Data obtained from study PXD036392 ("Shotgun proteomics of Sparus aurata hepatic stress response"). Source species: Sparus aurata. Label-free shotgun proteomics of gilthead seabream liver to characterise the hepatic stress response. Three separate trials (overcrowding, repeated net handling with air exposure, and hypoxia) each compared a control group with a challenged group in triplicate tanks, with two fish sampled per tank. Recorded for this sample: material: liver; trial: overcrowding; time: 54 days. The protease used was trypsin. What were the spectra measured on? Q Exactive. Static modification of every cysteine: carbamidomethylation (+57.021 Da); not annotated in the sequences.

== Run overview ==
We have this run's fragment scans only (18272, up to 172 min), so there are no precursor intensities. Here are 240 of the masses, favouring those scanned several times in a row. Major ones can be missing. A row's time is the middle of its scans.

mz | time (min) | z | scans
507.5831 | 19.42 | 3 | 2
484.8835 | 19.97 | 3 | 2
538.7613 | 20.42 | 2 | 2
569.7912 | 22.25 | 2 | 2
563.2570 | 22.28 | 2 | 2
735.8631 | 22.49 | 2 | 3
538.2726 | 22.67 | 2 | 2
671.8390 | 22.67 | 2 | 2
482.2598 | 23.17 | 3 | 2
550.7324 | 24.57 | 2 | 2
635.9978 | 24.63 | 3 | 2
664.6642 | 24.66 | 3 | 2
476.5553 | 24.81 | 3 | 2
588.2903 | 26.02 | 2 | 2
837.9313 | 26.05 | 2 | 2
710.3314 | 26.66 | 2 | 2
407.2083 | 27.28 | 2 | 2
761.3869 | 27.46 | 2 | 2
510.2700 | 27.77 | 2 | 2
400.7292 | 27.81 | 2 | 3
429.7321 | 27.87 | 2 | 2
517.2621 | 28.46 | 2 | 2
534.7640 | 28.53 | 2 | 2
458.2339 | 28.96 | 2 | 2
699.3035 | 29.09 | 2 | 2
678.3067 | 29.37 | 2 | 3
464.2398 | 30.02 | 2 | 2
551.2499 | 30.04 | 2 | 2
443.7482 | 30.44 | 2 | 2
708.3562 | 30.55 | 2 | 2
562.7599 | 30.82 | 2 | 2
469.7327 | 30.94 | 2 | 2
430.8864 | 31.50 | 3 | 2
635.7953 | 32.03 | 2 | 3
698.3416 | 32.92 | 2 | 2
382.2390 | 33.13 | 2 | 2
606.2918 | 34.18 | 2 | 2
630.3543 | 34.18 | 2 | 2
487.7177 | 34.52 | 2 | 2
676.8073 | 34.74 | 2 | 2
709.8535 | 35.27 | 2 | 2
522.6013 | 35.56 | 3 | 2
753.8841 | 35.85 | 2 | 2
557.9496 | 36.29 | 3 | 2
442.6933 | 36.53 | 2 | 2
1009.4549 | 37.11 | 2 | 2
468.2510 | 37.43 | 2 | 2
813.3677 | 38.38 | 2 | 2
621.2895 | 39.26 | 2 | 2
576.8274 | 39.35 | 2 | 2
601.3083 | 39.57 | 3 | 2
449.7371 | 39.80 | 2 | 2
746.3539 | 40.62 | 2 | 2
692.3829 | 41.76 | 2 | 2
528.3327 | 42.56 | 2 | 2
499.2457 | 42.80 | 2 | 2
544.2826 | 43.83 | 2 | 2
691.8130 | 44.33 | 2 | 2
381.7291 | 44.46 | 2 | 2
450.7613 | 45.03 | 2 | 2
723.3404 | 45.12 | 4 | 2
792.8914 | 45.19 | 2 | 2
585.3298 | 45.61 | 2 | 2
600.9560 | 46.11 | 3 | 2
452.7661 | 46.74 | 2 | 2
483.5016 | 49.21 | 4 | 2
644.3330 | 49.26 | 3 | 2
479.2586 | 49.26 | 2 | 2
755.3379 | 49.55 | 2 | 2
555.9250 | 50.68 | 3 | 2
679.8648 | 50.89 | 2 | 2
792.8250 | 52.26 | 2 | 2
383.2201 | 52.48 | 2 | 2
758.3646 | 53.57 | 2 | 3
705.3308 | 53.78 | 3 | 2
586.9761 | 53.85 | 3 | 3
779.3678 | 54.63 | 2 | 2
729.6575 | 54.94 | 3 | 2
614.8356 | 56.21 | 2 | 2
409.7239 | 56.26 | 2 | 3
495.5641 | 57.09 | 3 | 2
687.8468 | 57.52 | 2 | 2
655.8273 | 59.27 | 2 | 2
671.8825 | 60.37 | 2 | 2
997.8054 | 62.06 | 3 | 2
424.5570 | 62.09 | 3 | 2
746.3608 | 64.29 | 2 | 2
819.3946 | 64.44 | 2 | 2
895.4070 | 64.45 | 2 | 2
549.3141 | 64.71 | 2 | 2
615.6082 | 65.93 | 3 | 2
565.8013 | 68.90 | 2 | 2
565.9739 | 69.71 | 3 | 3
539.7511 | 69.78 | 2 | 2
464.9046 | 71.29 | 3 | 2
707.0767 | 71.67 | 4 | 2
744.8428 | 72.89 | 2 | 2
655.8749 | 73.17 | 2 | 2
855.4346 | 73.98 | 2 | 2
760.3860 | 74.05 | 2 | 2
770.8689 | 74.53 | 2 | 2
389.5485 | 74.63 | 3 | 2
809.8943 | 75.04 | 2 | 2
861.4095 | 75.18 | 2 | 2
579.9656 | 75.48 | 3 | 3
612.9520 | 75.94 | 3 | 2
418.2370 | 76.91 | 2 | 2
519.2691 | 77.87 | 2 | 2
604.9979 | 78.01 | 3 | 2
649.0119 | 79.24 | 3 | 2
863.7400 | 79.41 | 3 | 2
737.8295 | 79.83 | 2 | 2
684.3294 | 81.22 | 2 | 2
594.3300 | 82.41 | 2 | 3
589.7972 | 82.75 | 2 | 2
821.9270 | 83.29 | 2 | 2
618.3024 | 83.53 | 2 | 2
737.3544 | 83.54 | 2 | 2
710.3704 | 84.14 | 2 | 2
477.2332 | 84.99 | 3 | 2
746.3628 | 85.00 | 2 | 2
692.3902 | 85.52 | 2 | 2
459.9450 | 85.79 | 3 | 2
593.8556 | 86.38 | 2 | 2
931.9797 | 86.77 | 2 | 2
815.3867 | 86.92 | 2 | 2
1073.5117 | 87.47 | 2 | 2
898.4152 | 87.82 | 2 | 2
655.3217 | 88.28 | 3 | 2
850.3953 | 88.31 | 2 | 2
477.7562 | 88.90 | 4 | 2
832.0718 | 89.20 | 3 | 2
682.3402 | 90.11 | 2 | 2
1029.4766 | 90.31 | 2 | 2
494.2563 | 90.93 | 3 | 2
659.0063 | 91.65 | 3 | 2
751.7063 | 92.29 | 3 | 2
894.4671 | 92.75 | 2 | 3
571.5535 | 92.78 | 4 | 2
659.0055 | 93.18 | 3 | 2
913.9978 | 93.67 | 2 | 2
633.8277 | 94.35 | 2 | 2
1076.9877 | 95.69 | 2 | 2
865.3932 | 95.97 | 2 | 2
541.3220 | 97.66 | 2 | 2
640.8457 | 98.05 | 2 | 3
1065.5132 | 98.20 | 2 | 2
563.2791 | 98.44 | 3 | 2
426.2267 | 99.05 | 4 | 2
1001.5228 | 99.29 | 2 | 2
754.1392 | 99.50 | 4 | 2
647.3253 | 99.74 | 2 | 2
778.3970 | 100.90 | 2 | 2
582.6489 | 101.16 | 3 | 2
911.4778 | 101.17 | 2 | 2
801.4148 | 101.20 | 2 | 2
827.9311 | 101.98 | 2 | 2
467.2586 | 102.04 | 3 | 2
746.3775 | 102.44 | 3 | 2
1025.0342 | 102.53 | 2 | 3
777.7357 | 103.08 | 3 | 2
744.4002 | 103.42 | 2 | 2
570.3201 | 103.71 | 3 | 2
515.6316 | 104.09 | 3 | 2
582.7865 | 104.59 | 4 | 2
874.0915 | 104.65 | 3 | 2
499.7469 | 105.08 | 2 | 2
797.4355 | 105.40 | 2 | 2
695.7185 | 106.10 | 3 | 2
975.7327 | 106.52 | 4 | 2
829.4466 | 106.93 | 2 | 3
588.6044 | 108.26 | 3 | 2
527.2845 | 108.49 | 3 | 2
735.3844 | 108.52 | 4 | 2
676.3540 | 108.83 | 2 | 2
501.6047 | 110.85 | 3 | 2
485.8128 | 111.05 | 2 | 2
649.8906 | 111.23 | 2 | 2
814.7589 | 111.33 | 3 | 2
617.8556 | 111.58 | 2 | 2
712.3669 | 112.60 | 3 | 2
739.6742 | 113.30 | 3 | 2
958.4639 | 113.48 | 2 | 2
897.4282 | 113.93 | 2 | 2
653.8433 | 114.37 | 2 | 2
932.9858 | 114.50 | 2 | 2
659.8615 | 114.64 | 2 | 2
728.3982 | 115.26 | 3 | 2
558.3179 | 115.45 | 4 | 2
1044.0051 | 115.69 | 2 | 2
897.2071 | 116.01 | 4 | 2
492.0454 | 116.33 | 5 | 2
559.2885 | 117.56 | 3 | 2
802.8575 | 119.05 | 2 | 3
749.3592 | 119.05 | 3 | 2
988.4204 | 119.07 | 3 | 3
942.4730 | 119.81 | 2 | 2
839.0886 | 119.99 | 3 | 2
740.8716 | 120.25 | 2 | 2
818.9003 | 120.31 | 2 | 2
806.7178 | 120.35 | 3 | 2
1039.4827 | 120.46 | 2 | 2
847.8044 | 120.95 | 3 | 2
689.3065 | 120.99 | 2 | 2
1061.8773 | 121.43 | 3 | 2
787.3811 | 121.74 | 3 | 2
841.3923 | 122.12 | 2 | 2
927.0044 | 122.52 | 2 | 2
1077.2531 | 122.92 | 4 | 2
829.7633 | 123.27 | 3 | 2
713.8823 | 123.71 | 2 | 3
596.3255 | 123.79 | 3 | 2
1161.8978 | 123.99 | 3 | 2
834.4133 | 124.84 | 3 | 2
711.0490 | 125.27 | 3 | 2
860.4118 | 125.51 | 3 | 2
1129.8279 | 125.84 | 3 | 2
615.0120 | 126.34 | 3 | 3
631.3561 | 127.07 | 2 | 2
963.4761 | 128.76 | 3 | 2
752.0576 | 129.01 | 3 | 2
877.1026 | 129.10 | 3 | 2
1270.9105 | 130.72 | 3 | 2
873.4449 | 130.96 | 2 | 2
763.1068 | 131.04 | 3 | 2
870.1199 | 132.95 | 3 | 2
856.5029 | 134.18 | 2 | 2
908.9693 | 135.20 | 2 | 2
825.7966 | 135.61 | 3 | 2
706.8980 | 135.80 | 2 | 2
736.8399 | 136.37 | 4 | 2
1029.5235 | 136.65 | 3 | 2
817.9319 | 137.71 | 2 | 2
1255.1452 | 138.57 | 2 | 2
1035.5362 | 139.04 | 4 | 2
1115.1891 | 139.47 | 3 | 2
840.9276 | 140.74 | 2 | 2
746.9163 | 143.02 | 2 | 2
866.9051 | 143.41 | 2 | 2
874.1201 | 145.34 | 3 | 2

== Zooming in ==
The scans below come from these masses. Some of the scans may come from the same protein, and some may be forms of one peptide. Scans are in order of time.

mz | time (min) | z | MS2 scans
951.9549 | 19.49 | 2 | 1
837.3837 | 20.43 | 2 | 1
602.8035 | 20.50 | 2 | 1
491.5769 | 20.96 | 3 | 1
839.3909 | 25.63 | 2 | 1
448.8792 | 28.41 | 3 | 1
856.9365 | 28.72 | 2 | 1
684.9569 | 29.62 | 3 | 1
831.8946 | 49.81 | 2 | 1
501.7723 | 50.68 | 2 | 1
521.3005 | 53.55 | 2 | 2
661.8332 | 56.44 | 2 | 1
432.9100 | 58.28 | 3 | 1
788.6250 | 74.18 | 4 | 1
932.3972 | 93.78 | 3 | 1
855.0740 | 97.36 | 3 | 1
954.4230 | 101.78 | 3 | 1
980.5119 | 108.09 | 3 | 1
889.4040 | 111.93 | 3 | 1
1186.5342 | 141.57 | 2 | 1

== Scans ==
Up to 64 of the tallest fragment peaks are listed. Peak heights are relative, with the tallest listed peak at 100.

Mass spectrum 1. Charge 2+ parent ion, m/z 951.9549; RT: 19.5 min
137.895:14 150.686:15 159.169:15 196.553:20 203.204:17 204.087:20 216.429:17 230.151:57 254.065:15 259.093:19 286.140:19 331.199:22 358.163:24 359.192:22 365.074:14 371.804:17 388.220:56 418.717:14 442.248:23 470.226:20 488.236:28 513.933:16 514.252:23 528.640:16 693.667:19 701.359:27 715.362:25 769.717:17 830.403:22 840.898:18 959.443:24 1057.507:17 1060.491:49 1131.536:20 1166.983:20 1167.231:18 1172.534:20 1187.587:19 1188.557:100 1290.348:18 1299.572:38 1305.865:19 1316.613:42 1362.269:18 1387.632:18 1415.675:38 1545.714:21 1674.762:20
Potential peptides:
* TKEEVQGATEEGQQGPSK	0.99
From: Aspartate--tRNA ligase, cytoplasmic (DARS1, A0A671XKG4)
Peak annotations: [(331.20, "y3+"), (388.22, "y4+"), (701.36, "y7+"), (830.40, "y8+"), (959.44, "y9+"), (1060.49, "y10+"), (1131.54, "y11+"), (1188.56, "y12+"), (1316.61, "y13+"), (1415.68, "y14+"), (230.15, "b2+"), (359.19, "b3+"), (488.24, "b4+"), (715.36, "b6+"), (1387.63, "b13+"), (1299.57, "y13-NH3+"), (470.23, "b4-H2O+"), (259.09, "internal EE"), (358.16, "internal EEV")]

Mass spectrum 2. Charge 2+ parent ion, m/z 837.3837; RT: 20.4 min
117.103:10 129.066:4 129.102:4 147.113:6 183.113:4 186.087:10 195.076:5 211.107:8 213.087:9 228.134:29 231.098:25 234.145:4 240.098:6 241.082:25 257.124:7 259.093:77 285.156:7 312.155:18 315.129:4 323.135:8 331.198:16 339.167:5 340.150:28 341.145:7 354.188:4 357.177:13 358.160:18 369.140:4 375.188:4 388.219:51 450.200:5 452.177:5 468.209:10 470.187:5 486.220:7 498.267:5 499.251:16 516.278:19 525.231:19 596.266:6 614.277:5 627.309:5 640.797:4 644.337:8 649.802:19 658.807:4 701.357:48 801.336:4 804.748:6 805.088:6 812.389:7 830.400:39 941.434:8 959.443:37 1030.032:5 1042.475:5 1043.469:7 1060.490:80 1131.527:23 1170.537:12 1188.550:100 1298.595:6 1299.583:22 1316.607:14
Relative to scan 1, the neutral mass is about 229.14 Da lighter. Recurring here: that scan's y4+, y7+, y8+, y9+, y10+, y11+, y12+ and y13+. Shifted by that mass: that scan's b4+ to 259.09 (b2+ here), b6+ to 486.22 (b4+ here).
Potential peptides:
* EEVQGATEEGQQGPSK	0.99
From: Aspartate--tRNA ligase, cytoplasmic (DARS1, A0A671XKG4)
Peak annotations: [(147.11, "y1+"), (234.15, "y2+"), (331.20, "y3+"), (388.22, "y4+"), (516.28, "y5+"), (644.34, "y6+"), (701.36, "y7+"), (830.40, "y8+"), (959.44, "y9+"), (1060.49, "y10+"), (1131.53, "y11+"), (1188.55, "y12+"), (1316.61, "y13+"), (658.81, "y13++"), (259.09, "b2+"), (358.16, "b3+"), (486.22, "b4+"), (614.28, "b6+"), (129.10, "y1-H2O+"), (498.27, "y5-H2O+"), (499.25, "y5-NH3+"), (627.31, "y6-NH3+"), (812.39, "y8-H2O+"), (941.43, "y9-H2O+"), (1042.48, "y10-H2O+"), (1043.47, "y10-NH3+"), (1170.54, "y12-H2O+"), (1298.60, "y13-H2O+"), (1299.58, "y13-NH3+"), (649.80, "y13-H2O++"), (241.08, "b2-H2O+"), (340.15, "b3-H2O+"), (468.21, "b4-H2O+"), (525.23, "b5-H2O+"), (596.27, "b6-H2O+"), (231.10, "a2+"), (129.07, "internal GA"), (186.09, "internal QG"), (228.13, "internal VQ"), (257.12, "internal QQ"), (285.16, "internal VQG"), (315.13, "internal EGQ"), (339.17, "internal EVQ-H2O"), (357.18, "internal EVQ")]

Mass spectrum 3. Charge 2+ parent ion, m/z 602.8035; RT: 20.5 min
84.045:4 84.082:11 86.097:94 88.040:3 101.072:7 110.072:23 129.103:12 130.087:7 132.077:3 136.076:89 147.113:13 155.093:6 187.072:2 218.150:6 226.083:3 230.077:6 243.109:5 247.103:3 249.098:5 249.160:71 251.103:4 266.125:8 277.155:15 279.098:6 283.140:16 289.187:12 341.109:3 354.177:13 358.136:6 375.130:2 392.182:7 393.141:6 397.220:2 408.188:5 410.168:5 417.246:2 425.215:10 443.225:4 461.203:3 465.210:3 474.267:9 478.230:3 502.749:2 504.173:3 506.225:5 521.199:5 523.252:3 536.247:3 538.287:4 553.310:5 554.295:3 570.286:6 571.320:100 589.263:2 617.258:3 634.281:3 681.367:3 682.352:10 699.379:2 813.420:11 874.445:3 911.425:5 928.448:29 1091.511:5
Potential peptides:
* IYDNQPGQAAK	0.99
From: Crystallin, lambda 1 (CRYL1, A0A671UE50)
Peak annotations: [(147.11, "y1+"), (218.15, "y2+"), (289.19, "y3+"), (417.25, "y4+"), (474.27, "y5+"), (571.32, "y6+"), (699.38, "y7+"), (813.42, "y8+"), (928.45, "y9+"), (1091.51, "y10+"), (277.16, "b2+"), (392.18, "b3+"), (506.23, "b4+"), (634.28, "b5+"), (129.10, "y1-H2O+"), (130.09, "y1-NH3+"), (554.30, "y6-NH3+"), (682.35, "y7-NH3+"), (911.43, "y9-NH3+"), (617.26, "b5-NH3+"), (249.16, "a2+"), (478.23, "a4+"), (230.08, "internal DN"), (243.11, "internal NQ"), (251.10, "internal YD-CO"), (279.10, "internal YD"), (283.14, "internal QPG"), (354.18, "internal PGQA"), (358.14, "internal DNQ"), (393.14, "internal YDN"), (425.22, "internal PGQAA"), (521.20, "internal YDNQ"), (84.05, "Imm-Q-NH3"), (84.08, "Imm-K-NH3"), (86.10, "Imm-L/I"), (88.04, "Imm-D"), (101.07, "Imm-Q"), (136.08, "Imm-Y")]

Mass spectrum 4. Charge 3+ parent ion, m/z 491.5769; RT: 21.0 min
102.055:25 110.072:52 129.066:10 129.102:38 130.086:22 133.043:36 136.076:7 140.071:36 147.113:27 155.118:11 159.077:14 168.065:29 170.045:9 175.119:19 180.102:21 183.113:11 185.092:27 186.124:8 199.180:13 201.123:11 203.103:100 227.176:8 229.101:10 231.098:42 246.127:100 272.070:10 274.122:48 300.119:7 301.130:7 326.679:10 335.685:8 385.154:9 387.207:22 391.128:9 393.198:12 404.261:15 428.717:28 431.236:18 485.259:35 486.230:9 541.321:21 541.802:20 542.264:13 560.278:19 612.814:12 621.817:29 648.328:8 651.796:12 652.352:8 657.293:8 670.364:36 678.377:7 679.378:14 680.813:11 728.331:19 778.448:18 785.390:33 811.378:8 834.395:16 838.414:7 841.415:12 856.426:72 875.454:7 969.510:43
Potential peptides:
* TECLLADEHTRK	0.99
From: Ribosome binding protein 1a (RRBP1, A0A671YV38)
Peak annotations: [(147.11, "y1+"), (404.26, "y3+"), (541.32, "y4+"), (670.36, "y5+"), (335.69, "y5++"), (785.39, "y6+"), (393.20, "y6++"), (856.43, "y7+"), (428.72, "y7++"), (969.51, "y8+"), (485.26, "y8++"), (541.80, "y9++"), (621.82, "y10++"), (231.10, "b2+"), (391.13, "b3+"), (129.10, "y1-H2O+"), (130.09, "y1-NH3+"), (652.35, "y5-H2O+"), (326.68, "y5-H2O++"), (838.41, "y7-H2O+"), (612.81, "y10-H2O++"), (203.10, "a2+"), (199.18, "internal LL-CO"), (227.18, "internal LL"), (246.13, "internal CL-CO"), (274.12, "internal CL"), (387.21, "internal CLL"), (102.06, "Imm-E"), (110.07, "Imm-H"), (133.04, "Imm-C(cam)")]

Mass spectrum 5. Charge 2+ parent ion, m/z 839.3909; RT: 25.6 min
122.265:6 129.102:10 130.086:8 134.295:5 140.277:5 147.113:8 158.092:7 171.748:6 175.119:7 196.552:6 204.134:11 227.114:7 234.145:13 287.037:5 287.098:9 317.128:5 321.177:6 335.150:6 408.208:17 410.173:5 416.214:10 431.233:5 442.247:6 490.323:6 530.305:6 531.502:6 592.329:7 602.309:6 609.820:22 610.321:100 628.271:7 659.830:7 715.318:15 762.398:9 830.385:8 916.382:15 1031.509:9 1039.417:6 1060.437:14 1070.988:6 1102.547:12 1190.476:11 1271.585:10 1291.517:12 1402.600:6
Potential peptides:
* SRPAEEMDSGPISSSK	0.90
From: Caspase-3 (CASP3, A0A671VEE6)
Peak annotations: [(147.11, "y1+"), (234.15, "y2+"), (321.18, "y3+"), (408.21, "y4+"), (762.40, "y8+"), (916.38, "b8+"), (1060.44, "b10+"), (129.10, "y1-H2O+"), (130.09, "y1-NH3+"), (227.11, "b2-NH3+"), (830.39, "precursor-H2O++")]

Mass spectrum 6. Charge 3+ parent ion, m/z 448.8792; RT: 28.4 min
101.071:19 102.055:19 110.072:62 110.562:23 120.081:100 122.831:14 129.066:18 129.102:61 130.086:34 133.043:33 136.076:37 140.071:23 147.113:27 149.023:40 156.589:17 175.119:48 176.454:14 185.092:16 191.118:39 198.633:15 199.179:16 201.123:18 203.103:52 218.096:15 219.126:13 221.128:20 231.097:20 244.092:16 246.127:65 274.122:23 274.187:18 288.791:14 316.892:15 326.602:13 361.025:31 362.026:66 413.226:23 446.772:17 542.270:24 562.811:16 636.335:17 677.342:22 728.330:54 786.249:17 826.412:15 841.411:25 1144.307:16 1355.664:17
Against scan 4, the neutral mass is about 128.09 Da lighter. The peaks in common include scan 4's b2+. Moved by the same mass: that scan's y4+ to 413.23 (y3+ here), y5+ to 542.27 (y4+ here), y7+ to 728.33 (y6+ here), y8+ to 841.41 (y7+ here).
Potential peptides:
* TECLLADEHTR	0.99
From: Ribosome binding protein 1a (RRBP1, A0A671YV38)
Peak annotations: [(175.12, "y1+"), (413.23, "y3+"), (542.27, "y4+"), (728.33, "y6+"), (841.41, "y7+"), (231.10, "b2+"), (203.10, "a2+"), (102.06, "Imm-E"), (110.07, "Imm-H"), (133.04, "Imm-C(cam)")]

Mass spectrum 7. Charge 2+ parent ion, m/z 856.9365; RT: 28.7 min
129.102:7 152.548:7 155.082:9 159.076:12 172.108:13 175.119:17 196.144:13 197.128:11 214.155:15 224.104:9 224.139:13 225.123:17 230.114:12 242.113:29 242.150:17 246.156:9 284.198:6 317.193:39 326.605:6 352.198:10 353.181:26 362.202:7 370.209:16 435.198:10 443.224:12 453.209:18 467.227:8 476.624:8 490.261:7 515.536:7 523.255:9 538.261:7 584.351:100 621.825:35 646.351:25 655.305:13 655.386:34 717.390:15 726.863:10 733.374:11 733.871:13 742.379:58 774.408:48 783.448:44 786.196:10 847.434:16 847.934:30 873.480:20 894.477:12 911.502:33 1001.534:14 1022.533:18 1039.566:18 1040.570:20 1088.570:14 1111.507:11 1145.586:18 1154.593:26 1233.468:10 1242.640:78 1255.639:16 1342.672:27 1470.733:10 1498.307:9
Potential peptides:
* TGAPGSPGSGAVGAGVQGSAK	0.90
From: Dynein light intermediate chain (DYNC1LI2, A0A671TMC1)
Peak annotations: [(362.20, "y4+"), (490.26, "y5+"), (646.35, "y7+"), (717.39, "y8+"), (774.41, "y9+"), (873.48, "y10+"), (1001.53, "y12+"), (1088.57, "y13+"), (1145.59, "y14+"), (1242.64, "y15+"), (621.83, "y15++"), (742.38, "y18++"), (159.08, "b2+"), (230.11, "b3+"), (129.10, "y1-H2O+"), (733.37, "y18-H2O++"), (733.87, "y18-NH3++"), (453.21, "b6-H2O+"), (847.93, "precursor-H2O++"), (224.10, "internal PGS-H2O"), (242.11, "internal PGS")]
Likely also present: QLQSTDQQQAPAVAAR (2+, m/z 856.44): y1+ 175.12, b2+ 242.15, y2+ 246.16, y3+ 317.19, b3+ 370.21, y6+ 584.35, y7+ 655.39, y8+ 783.45, y9+ 911.50, y10+ 1039.57, y11+ 1154.59, y12+ 1255.64, y13+ 1342.67, y14+ 1470.73

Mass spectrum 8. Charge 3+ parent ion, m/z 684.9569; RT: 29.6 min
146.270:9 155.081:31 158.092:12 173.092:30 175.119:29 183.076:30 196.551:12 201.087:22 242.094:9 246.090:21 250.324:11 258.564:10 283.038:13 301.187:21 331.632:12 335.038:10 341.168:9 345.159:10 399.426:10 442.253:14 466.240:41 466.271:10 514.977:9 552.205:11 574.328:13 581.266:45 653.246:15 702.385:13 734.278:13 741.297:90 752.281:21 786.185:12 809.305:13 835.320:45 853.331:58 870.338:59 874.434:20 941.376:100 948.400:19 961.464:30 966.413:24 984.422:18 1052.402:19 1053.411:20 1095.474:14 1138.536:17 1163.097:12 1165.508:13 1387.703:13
Potential peptides:
* EAEESHSTLQAECDQYR	0.99
From: Ribosome binding protein 1a (RRBP1, A0A671YV38)
Peak annotations: [(175.12, "y1+"), (466.24, "y3+"), (581.27, "y4+"), (741.30, "y5+"), (870.34, "y6+"), (941.38, "y7+"), (201.09, "b2+"), (984.42, "b9+"), (158.09, "y1-NH3+"), (1052.40, "y8-NH3+"), (183.08, "b2-H2O+"), (752.28, "b7-H2O+"), (853.33, "b8-H2O+"), (966.41, "b9-H2O+"), (1165.51, "b11-H2O+"), (173.09, "a2+"), (1053.41, "y8-NH3+ isotope")]

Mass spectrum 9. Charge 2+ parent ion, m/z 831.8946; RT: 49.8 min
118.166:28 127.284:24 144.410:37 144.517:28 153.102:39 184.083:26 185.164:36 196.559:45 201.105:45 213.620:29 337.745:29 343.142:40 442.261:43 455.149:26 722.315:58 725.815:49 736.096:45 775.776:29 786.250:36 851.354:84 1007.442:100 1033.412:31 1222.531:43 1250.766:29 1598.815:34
Potential peptides:
* VLPMNTGVEGGETACK	0.90
From: Ornithine aminotransferase, mitochondrial (OAT, A0A671Y5D7)
Peak annotations: [(722.32, "y7+"), (851.35, "y8+"), (1007.44, "y10+"), (1222.53, "y12+"), (725.82, "y14++"), (185.16, "a2+"), (343.14, "internal PMN")]

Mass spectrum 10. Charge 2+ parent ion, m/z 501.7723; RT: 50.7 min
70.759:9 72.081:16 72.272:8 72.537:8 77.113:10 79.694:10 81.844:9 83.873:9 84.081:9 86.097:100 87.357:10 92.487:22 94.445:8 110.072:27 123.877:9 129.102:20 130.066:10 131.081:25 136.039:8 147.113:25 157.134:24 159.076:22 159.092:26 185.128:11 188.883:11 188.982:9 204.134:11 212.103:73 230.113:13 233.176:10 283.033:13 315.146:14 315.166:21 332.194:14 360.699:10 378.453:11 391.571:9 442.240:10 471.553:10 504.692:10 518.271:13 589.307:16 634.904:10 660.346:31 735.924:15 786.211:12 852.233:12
Potential peptides:
* KADQVAWGK	0.65
From: Zgc:92429 (ITGB1BP2, A0A671VG37), if the peptide is right
Peak annotations: [(147.11, "y1+"), (204.13, "y2+"), (315.17, "b3+"), (129.10, "y1-H2O+"), (72.08, "Imm-V"), (84.08, "Imm-K-NH3"), (159.09, "Imm-W")]

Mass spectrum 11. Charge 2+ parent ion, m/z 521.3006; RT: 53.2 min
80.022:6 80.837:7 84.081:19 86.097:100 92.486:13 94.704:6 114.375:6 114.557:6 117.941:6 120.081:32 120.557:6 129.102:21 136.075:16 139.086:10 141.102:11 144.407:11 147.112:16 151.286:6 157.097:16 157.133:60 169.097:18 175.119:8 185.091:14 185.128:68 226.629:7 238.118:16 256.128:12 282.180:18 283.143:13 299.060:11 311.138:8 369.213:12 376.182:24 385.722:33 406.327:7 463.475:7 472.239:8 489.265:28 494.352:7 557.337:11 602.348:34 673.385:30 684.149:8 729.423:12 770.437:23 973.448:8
Potential peptides:
* LASPAILNDK	0.99
From: Proproteinase E-like (LOC115591486, A0A671WL09)
Peak annotations: [(147.11, "y1+"), (376.18, "y3+"), (489.27, "y4+"), (602.35, "y5+"), (673.39, "y6+"), (770.44, "y7+"), (385.72, "y7++"), (185.13, "b2+"), (369.21, "b4+"), (129.10, "y1-H2O+"), (472.24, "y4-NH3+"), (157.13, "a2+"), (141.10, "internal PA-CO"), (157.10, "internal SP-CO"), (169.10, "internal PA"), (185.09, "internal SP"), (238.12, "internal ASP-H2O"), (256.13, "internal ASP"), (282.18, "internal PAI"), (84.08, "Imm-K-NH3"), (86.10, "Imm-L/I")]

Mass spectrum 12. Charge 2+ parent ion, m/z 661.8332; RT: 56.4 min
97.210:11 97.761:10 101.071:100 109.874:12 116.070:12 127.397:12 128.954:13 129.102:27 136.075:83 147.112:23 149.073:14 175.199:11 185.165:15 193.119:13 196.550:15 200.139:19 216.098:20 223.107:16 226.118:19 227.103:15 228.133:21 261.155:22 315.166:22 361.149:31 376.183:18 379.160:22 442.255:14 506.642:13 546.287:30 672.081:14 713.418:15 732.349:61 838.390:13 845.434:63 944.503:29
Potential peptides: unidentified

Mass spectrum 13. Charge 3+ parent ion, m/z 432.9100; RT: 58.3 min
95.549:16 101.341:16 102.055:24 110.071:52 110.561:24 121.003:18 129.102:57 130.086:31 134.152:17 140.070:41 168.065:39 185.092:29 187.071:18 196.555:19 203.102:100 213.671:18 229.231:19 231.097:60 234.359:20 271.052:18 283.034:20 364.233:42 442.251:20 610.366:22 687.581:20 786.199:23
Potential peptides:
* TETELLHIVNK	0.60
From: S-adenosylmethionine synthase (MAT1A, A0A671YP32), if the peptide is right
Peak annotations: [(610.37, "y5+"), (231.10, "b2+"), (129.10, "y1-H2O+"), (130.09, "y1-NH3+"), (203.10, "a2+"), (364.23, "internal LLH"), (102.06, "Imm-E"), (110.07, "Imm-H")]

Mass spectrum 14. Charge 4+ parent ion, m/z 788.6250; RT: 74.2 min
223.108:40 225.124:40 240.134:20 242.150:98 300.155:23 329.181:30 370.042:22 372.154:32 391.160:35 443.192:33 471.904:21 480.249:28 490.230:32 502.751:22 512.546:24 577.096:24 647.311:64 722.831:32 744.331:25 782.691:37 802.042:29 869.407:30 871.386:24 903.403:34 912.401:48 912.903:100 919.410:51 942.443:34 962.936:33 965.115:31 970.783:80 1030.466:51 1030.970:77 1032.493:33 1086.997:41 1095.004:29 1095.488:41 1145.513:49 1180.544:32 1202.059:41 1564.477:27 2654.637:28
Potential peptides:
* LQSYGTVLTEHVSSTELSDRGEDASAAGDR	0.90
From: 2'-deoxynucleoside 5'-phosphate N-hydrolase 1 (DNPH1, A0A671Y4A6)
Peak annotations: [(647.31, "y7+"), (912.40, "y18++"), (1030.47, "y20++"), (1145.51, "y22++"), (1202.06, "y23++"), (970.78, "y28+++"), (242.15, "b2+"), (329.18, "b3+"), (744.33, "y8-H2O+"), (903.40, "y18-H2O++"), (225.12, "b2-NH3+"), (912.90, "y18++ isotope"), (1030.97, "y20++ isotope")]

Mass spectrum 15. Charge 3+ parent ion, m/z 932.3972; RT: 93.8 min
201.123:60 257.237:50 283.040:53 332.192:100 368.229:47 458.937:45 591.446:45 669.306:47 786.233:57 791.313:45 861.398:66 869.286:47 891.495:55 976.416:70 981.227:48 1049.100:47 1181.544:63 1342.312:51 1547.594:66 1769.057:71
Potential peptides:
* SLYVAEFHSVDPDDDEDDDGIEGGAK	0.60
From: RNA helicase (ddx61, A0A671WIK5), if the peptide is right
Peak annotations: [(332.19, "y4+"), (861.40, "y9+"), (976.42, "y10+"), (1547.59, "y15+"), (201.12, "b2+")]

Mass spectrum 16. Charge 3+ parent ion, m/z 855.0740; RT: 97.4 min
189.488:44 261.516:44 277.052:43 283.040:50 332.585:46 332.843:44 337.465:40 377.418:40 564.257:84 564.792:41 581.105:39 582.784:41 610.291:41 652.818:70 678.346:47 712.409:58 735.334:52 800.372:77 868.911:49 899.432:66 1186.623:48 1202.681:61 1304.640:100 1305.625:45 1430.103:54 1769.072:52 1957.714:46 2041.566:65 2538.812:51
Potential peptides:
* SHNGGIYAVSWSPDSSQLISASGDK	0.60
From: WD repeat domain 1 (WDR1, A0A671UFW9), if the peptide is right
Peak annotations: [(564.26, "y6+"), (1304.64, "y13+"), (652.82, "y13++"), (800.37, "b8+"), (899.43, "b9+")]

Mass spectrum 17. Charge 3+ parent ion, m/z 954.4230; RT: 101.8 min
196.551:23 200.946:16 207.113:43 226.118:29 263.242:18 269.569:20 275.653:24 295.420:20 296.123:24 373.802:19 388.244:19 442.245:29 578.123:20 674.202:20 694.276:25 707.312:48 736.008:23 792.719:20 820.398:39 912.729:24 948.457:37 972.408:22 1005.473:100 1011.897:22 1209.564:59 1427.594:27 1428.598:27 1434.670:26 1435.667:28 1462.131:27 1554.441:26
Potential peptides:
* AYPTDPHQESDWPQGFGQLSQEGMR	0.90
From: Lysosomal acid phosphatase (ACP2, A0A671U5Z9)
Peak annotations: [(707.31, "y6+"), (820.40, "y7+"), (948.46, "y8+"), (1005.47, "y9+"), (1209.56, "y11+"), (1434.67, "y13+"), (1427.59, "b12+"), (207.11, "a2+"), (226.12, "internal PQ"), (694.28, "internal PHQESD"), (1428.60, "b12+ isotope"), (1435.67, "y13+ isotope")]

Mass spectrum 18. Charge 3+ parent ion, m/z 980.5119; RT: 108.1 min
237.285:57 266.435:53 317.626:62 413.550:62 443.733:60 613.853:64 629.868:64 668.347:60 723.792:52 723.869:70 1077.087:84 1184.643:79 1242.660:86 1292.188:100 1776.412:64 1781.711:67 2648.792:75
Potential peptides: not identified

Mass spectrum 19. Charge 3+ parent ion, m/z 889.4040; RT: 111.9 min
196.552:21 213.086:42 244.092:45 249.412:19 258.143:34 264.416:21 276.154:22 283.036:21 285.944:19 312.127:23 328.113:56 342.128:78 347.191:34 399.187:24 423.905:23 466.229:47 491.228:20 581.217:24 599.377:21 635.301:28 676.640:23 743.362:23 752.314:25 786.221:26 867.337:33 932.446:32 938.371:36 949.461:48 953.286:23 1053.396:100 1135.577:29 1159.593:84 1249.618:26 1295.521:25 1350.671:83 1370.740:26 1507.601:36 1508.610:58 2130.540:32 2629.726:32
Potential peptides:
* KLDDYLNSPLPDEIDADSMEEEK	0.90
From: Chloride intracellular channel protein (CLIC5, A0A671UMQ0)
Peak annotations: [(276.15, "y2+"), (752.31, "y6+"), (867.34, "y7+"), (938.37, "y8+"), (1053.40, "y9+"), (1295.52, "y11+"), (1507.60, "y13+"), (635.30, "b5+"), (949.46, "b8+"), (1159.59, "b10+"), (258.14, "y2-H2O+"), (466.23, "b8-H2O++"), (342.13, "internal PDE"), (1508.61, "y13+ isotope")]

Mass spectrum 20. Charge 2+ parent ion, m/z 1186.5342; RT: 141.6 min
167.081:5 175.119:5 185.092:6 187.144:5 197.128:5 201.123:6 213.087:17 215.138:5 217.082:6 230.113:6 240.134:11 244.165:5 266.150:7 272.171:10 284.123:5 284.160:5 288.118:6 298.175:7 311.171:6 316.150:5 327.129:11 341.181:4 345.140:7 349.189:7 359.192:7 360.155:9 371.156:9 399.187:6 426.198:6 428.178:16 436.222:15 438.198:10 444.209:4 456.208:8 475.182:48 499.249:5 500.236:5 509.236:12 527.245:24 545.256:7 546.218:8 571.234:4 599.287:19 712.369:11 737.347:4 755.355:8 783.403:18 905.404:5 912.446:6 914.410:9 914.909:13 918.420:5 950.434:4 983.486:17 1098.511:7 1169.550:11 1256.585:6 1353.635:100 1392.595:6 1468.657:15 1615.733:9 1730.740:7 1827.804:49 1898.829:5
Potential peptides:
* GTVTDAPDFDPSADAEALYSAMK	0.99
From: Annexin (ANXA6, A0A671U8B3)
Peak annotations: [(349.19, "y3+"), (436.22, "y4+"), (599.29, "y5+"), (712.37, "y6+"), (783.40, "y7+"), (912.45, "y8+"), (983.49, "y9+"), (1098.51, "y10+"), (1169.55, "y11+"), (1256.59, "y12+"), (1353.64, "y13+"), (1468.66, "y14+"), (1615.73, "y15+"), (1730.74, "y16+"), (1827.80, "y17+"), (914.41, "y17++"), (1898.83, "y18+"), (359.19, "b4+"), (545.26, "b6+"), (905.40, "y17-H2O++"), (240.13, "b3-H2O+"), (341.18, "b4-H2O+"), (456.21, "b5-H2O+"), (527.25, "b6-H2O+"), (167.08, "internal PS-H2O"), (185.09, "internal PS"), (201.12, "internal TV"), (213.09, "internal PD"), (217.08, "internal TD"), (284.12, "internal DAP"), (288.12, "internal TDA"), (316.15, "internal VTD"), (345.14, "internal SADA"), (360.16, "internal PDF"), (371.16, "internal DPSA"), (475.18, "internal PDFD"), (571.23, "internal PSADAE"), (914.91, "y17++ isotope")]

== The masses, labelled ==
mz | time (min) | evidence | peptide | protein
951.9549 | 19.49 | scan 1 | TKEEVQGATEEGQQGPSK | DARS1
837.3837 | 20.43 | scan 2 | EEVQGATEEGQQGPSK | DARS1
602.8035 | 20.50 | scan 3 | IYDNQPGQAAK | CRYL1
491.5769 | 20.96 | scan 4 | TECLLADEHTRK | RRBP1
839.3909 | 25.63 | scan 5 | SRPAEEMDSGPISSSK | CASP3
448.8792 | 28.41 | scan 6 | TECLLADEHTR | RRBP1
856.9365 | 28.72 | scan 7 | TGAPGSPGSGAVGAGVQGSAK | DYNC1LI2
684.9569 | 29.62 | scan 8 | EAEESHSTLQAECDQYR | RRBP1
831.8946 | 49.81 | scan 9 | VLPMNTGVEGGETACK | OAT
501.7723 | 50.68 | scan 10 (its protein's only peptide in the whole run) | KADQVAWGK (uncertain) | ITGB1BP2, if the peptide is right (rests on one peptide)
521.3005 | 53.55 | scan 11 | LASPAILNDK | Proproteinase E-like (A0A671WL09)
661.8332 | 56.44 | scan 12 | unknown | -
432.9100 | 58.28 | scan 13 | TETELLHIVNK (uncertain) | MAT1A, if the peptide is right
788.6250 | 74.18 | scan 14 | LQSYGTVLTEHVSSTELSDRGEDASAAGDR | DNPH1
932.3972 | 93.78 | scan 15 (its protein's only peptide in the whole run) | SLYVAEFHSVDPDDDEDDDGIEGGAK (uncertain) | ddx61, if the peptide is right (rests on one peptide)
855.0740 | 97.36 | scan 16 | SHNGGIYAVSWSPDSSQLISASGDK (uncertain) | WDR1, if the peptide is right
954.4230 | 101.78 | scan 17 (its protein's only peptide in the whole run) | AYPTDPHQESDWPQGFGQLSQEGMR | ACP2 (rests on one peptide)
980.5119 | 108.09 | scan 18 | unknown | -
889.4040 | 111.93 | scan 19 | KLDDYLNSPLPDEIDADSMEEEK | CLIC5
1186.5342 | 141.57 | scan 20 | GTVTDAPDFDPSADAEALYSAMK | ANXA6

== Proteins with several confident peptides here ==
- Scans 1 and 2: 2 peptides of Aspartate--tRNA ligase, cytoplasmic (DARS1, A0A671XKG4). These scans cover residues 2-19 of its 531 residues.
- Scans 4, 6 and 8: 3 peptides of Ribosome binding protein 1a (RRBP1, A0A671YV38). These scans cover residues 507-518 and 820-836 of its 1092 residues.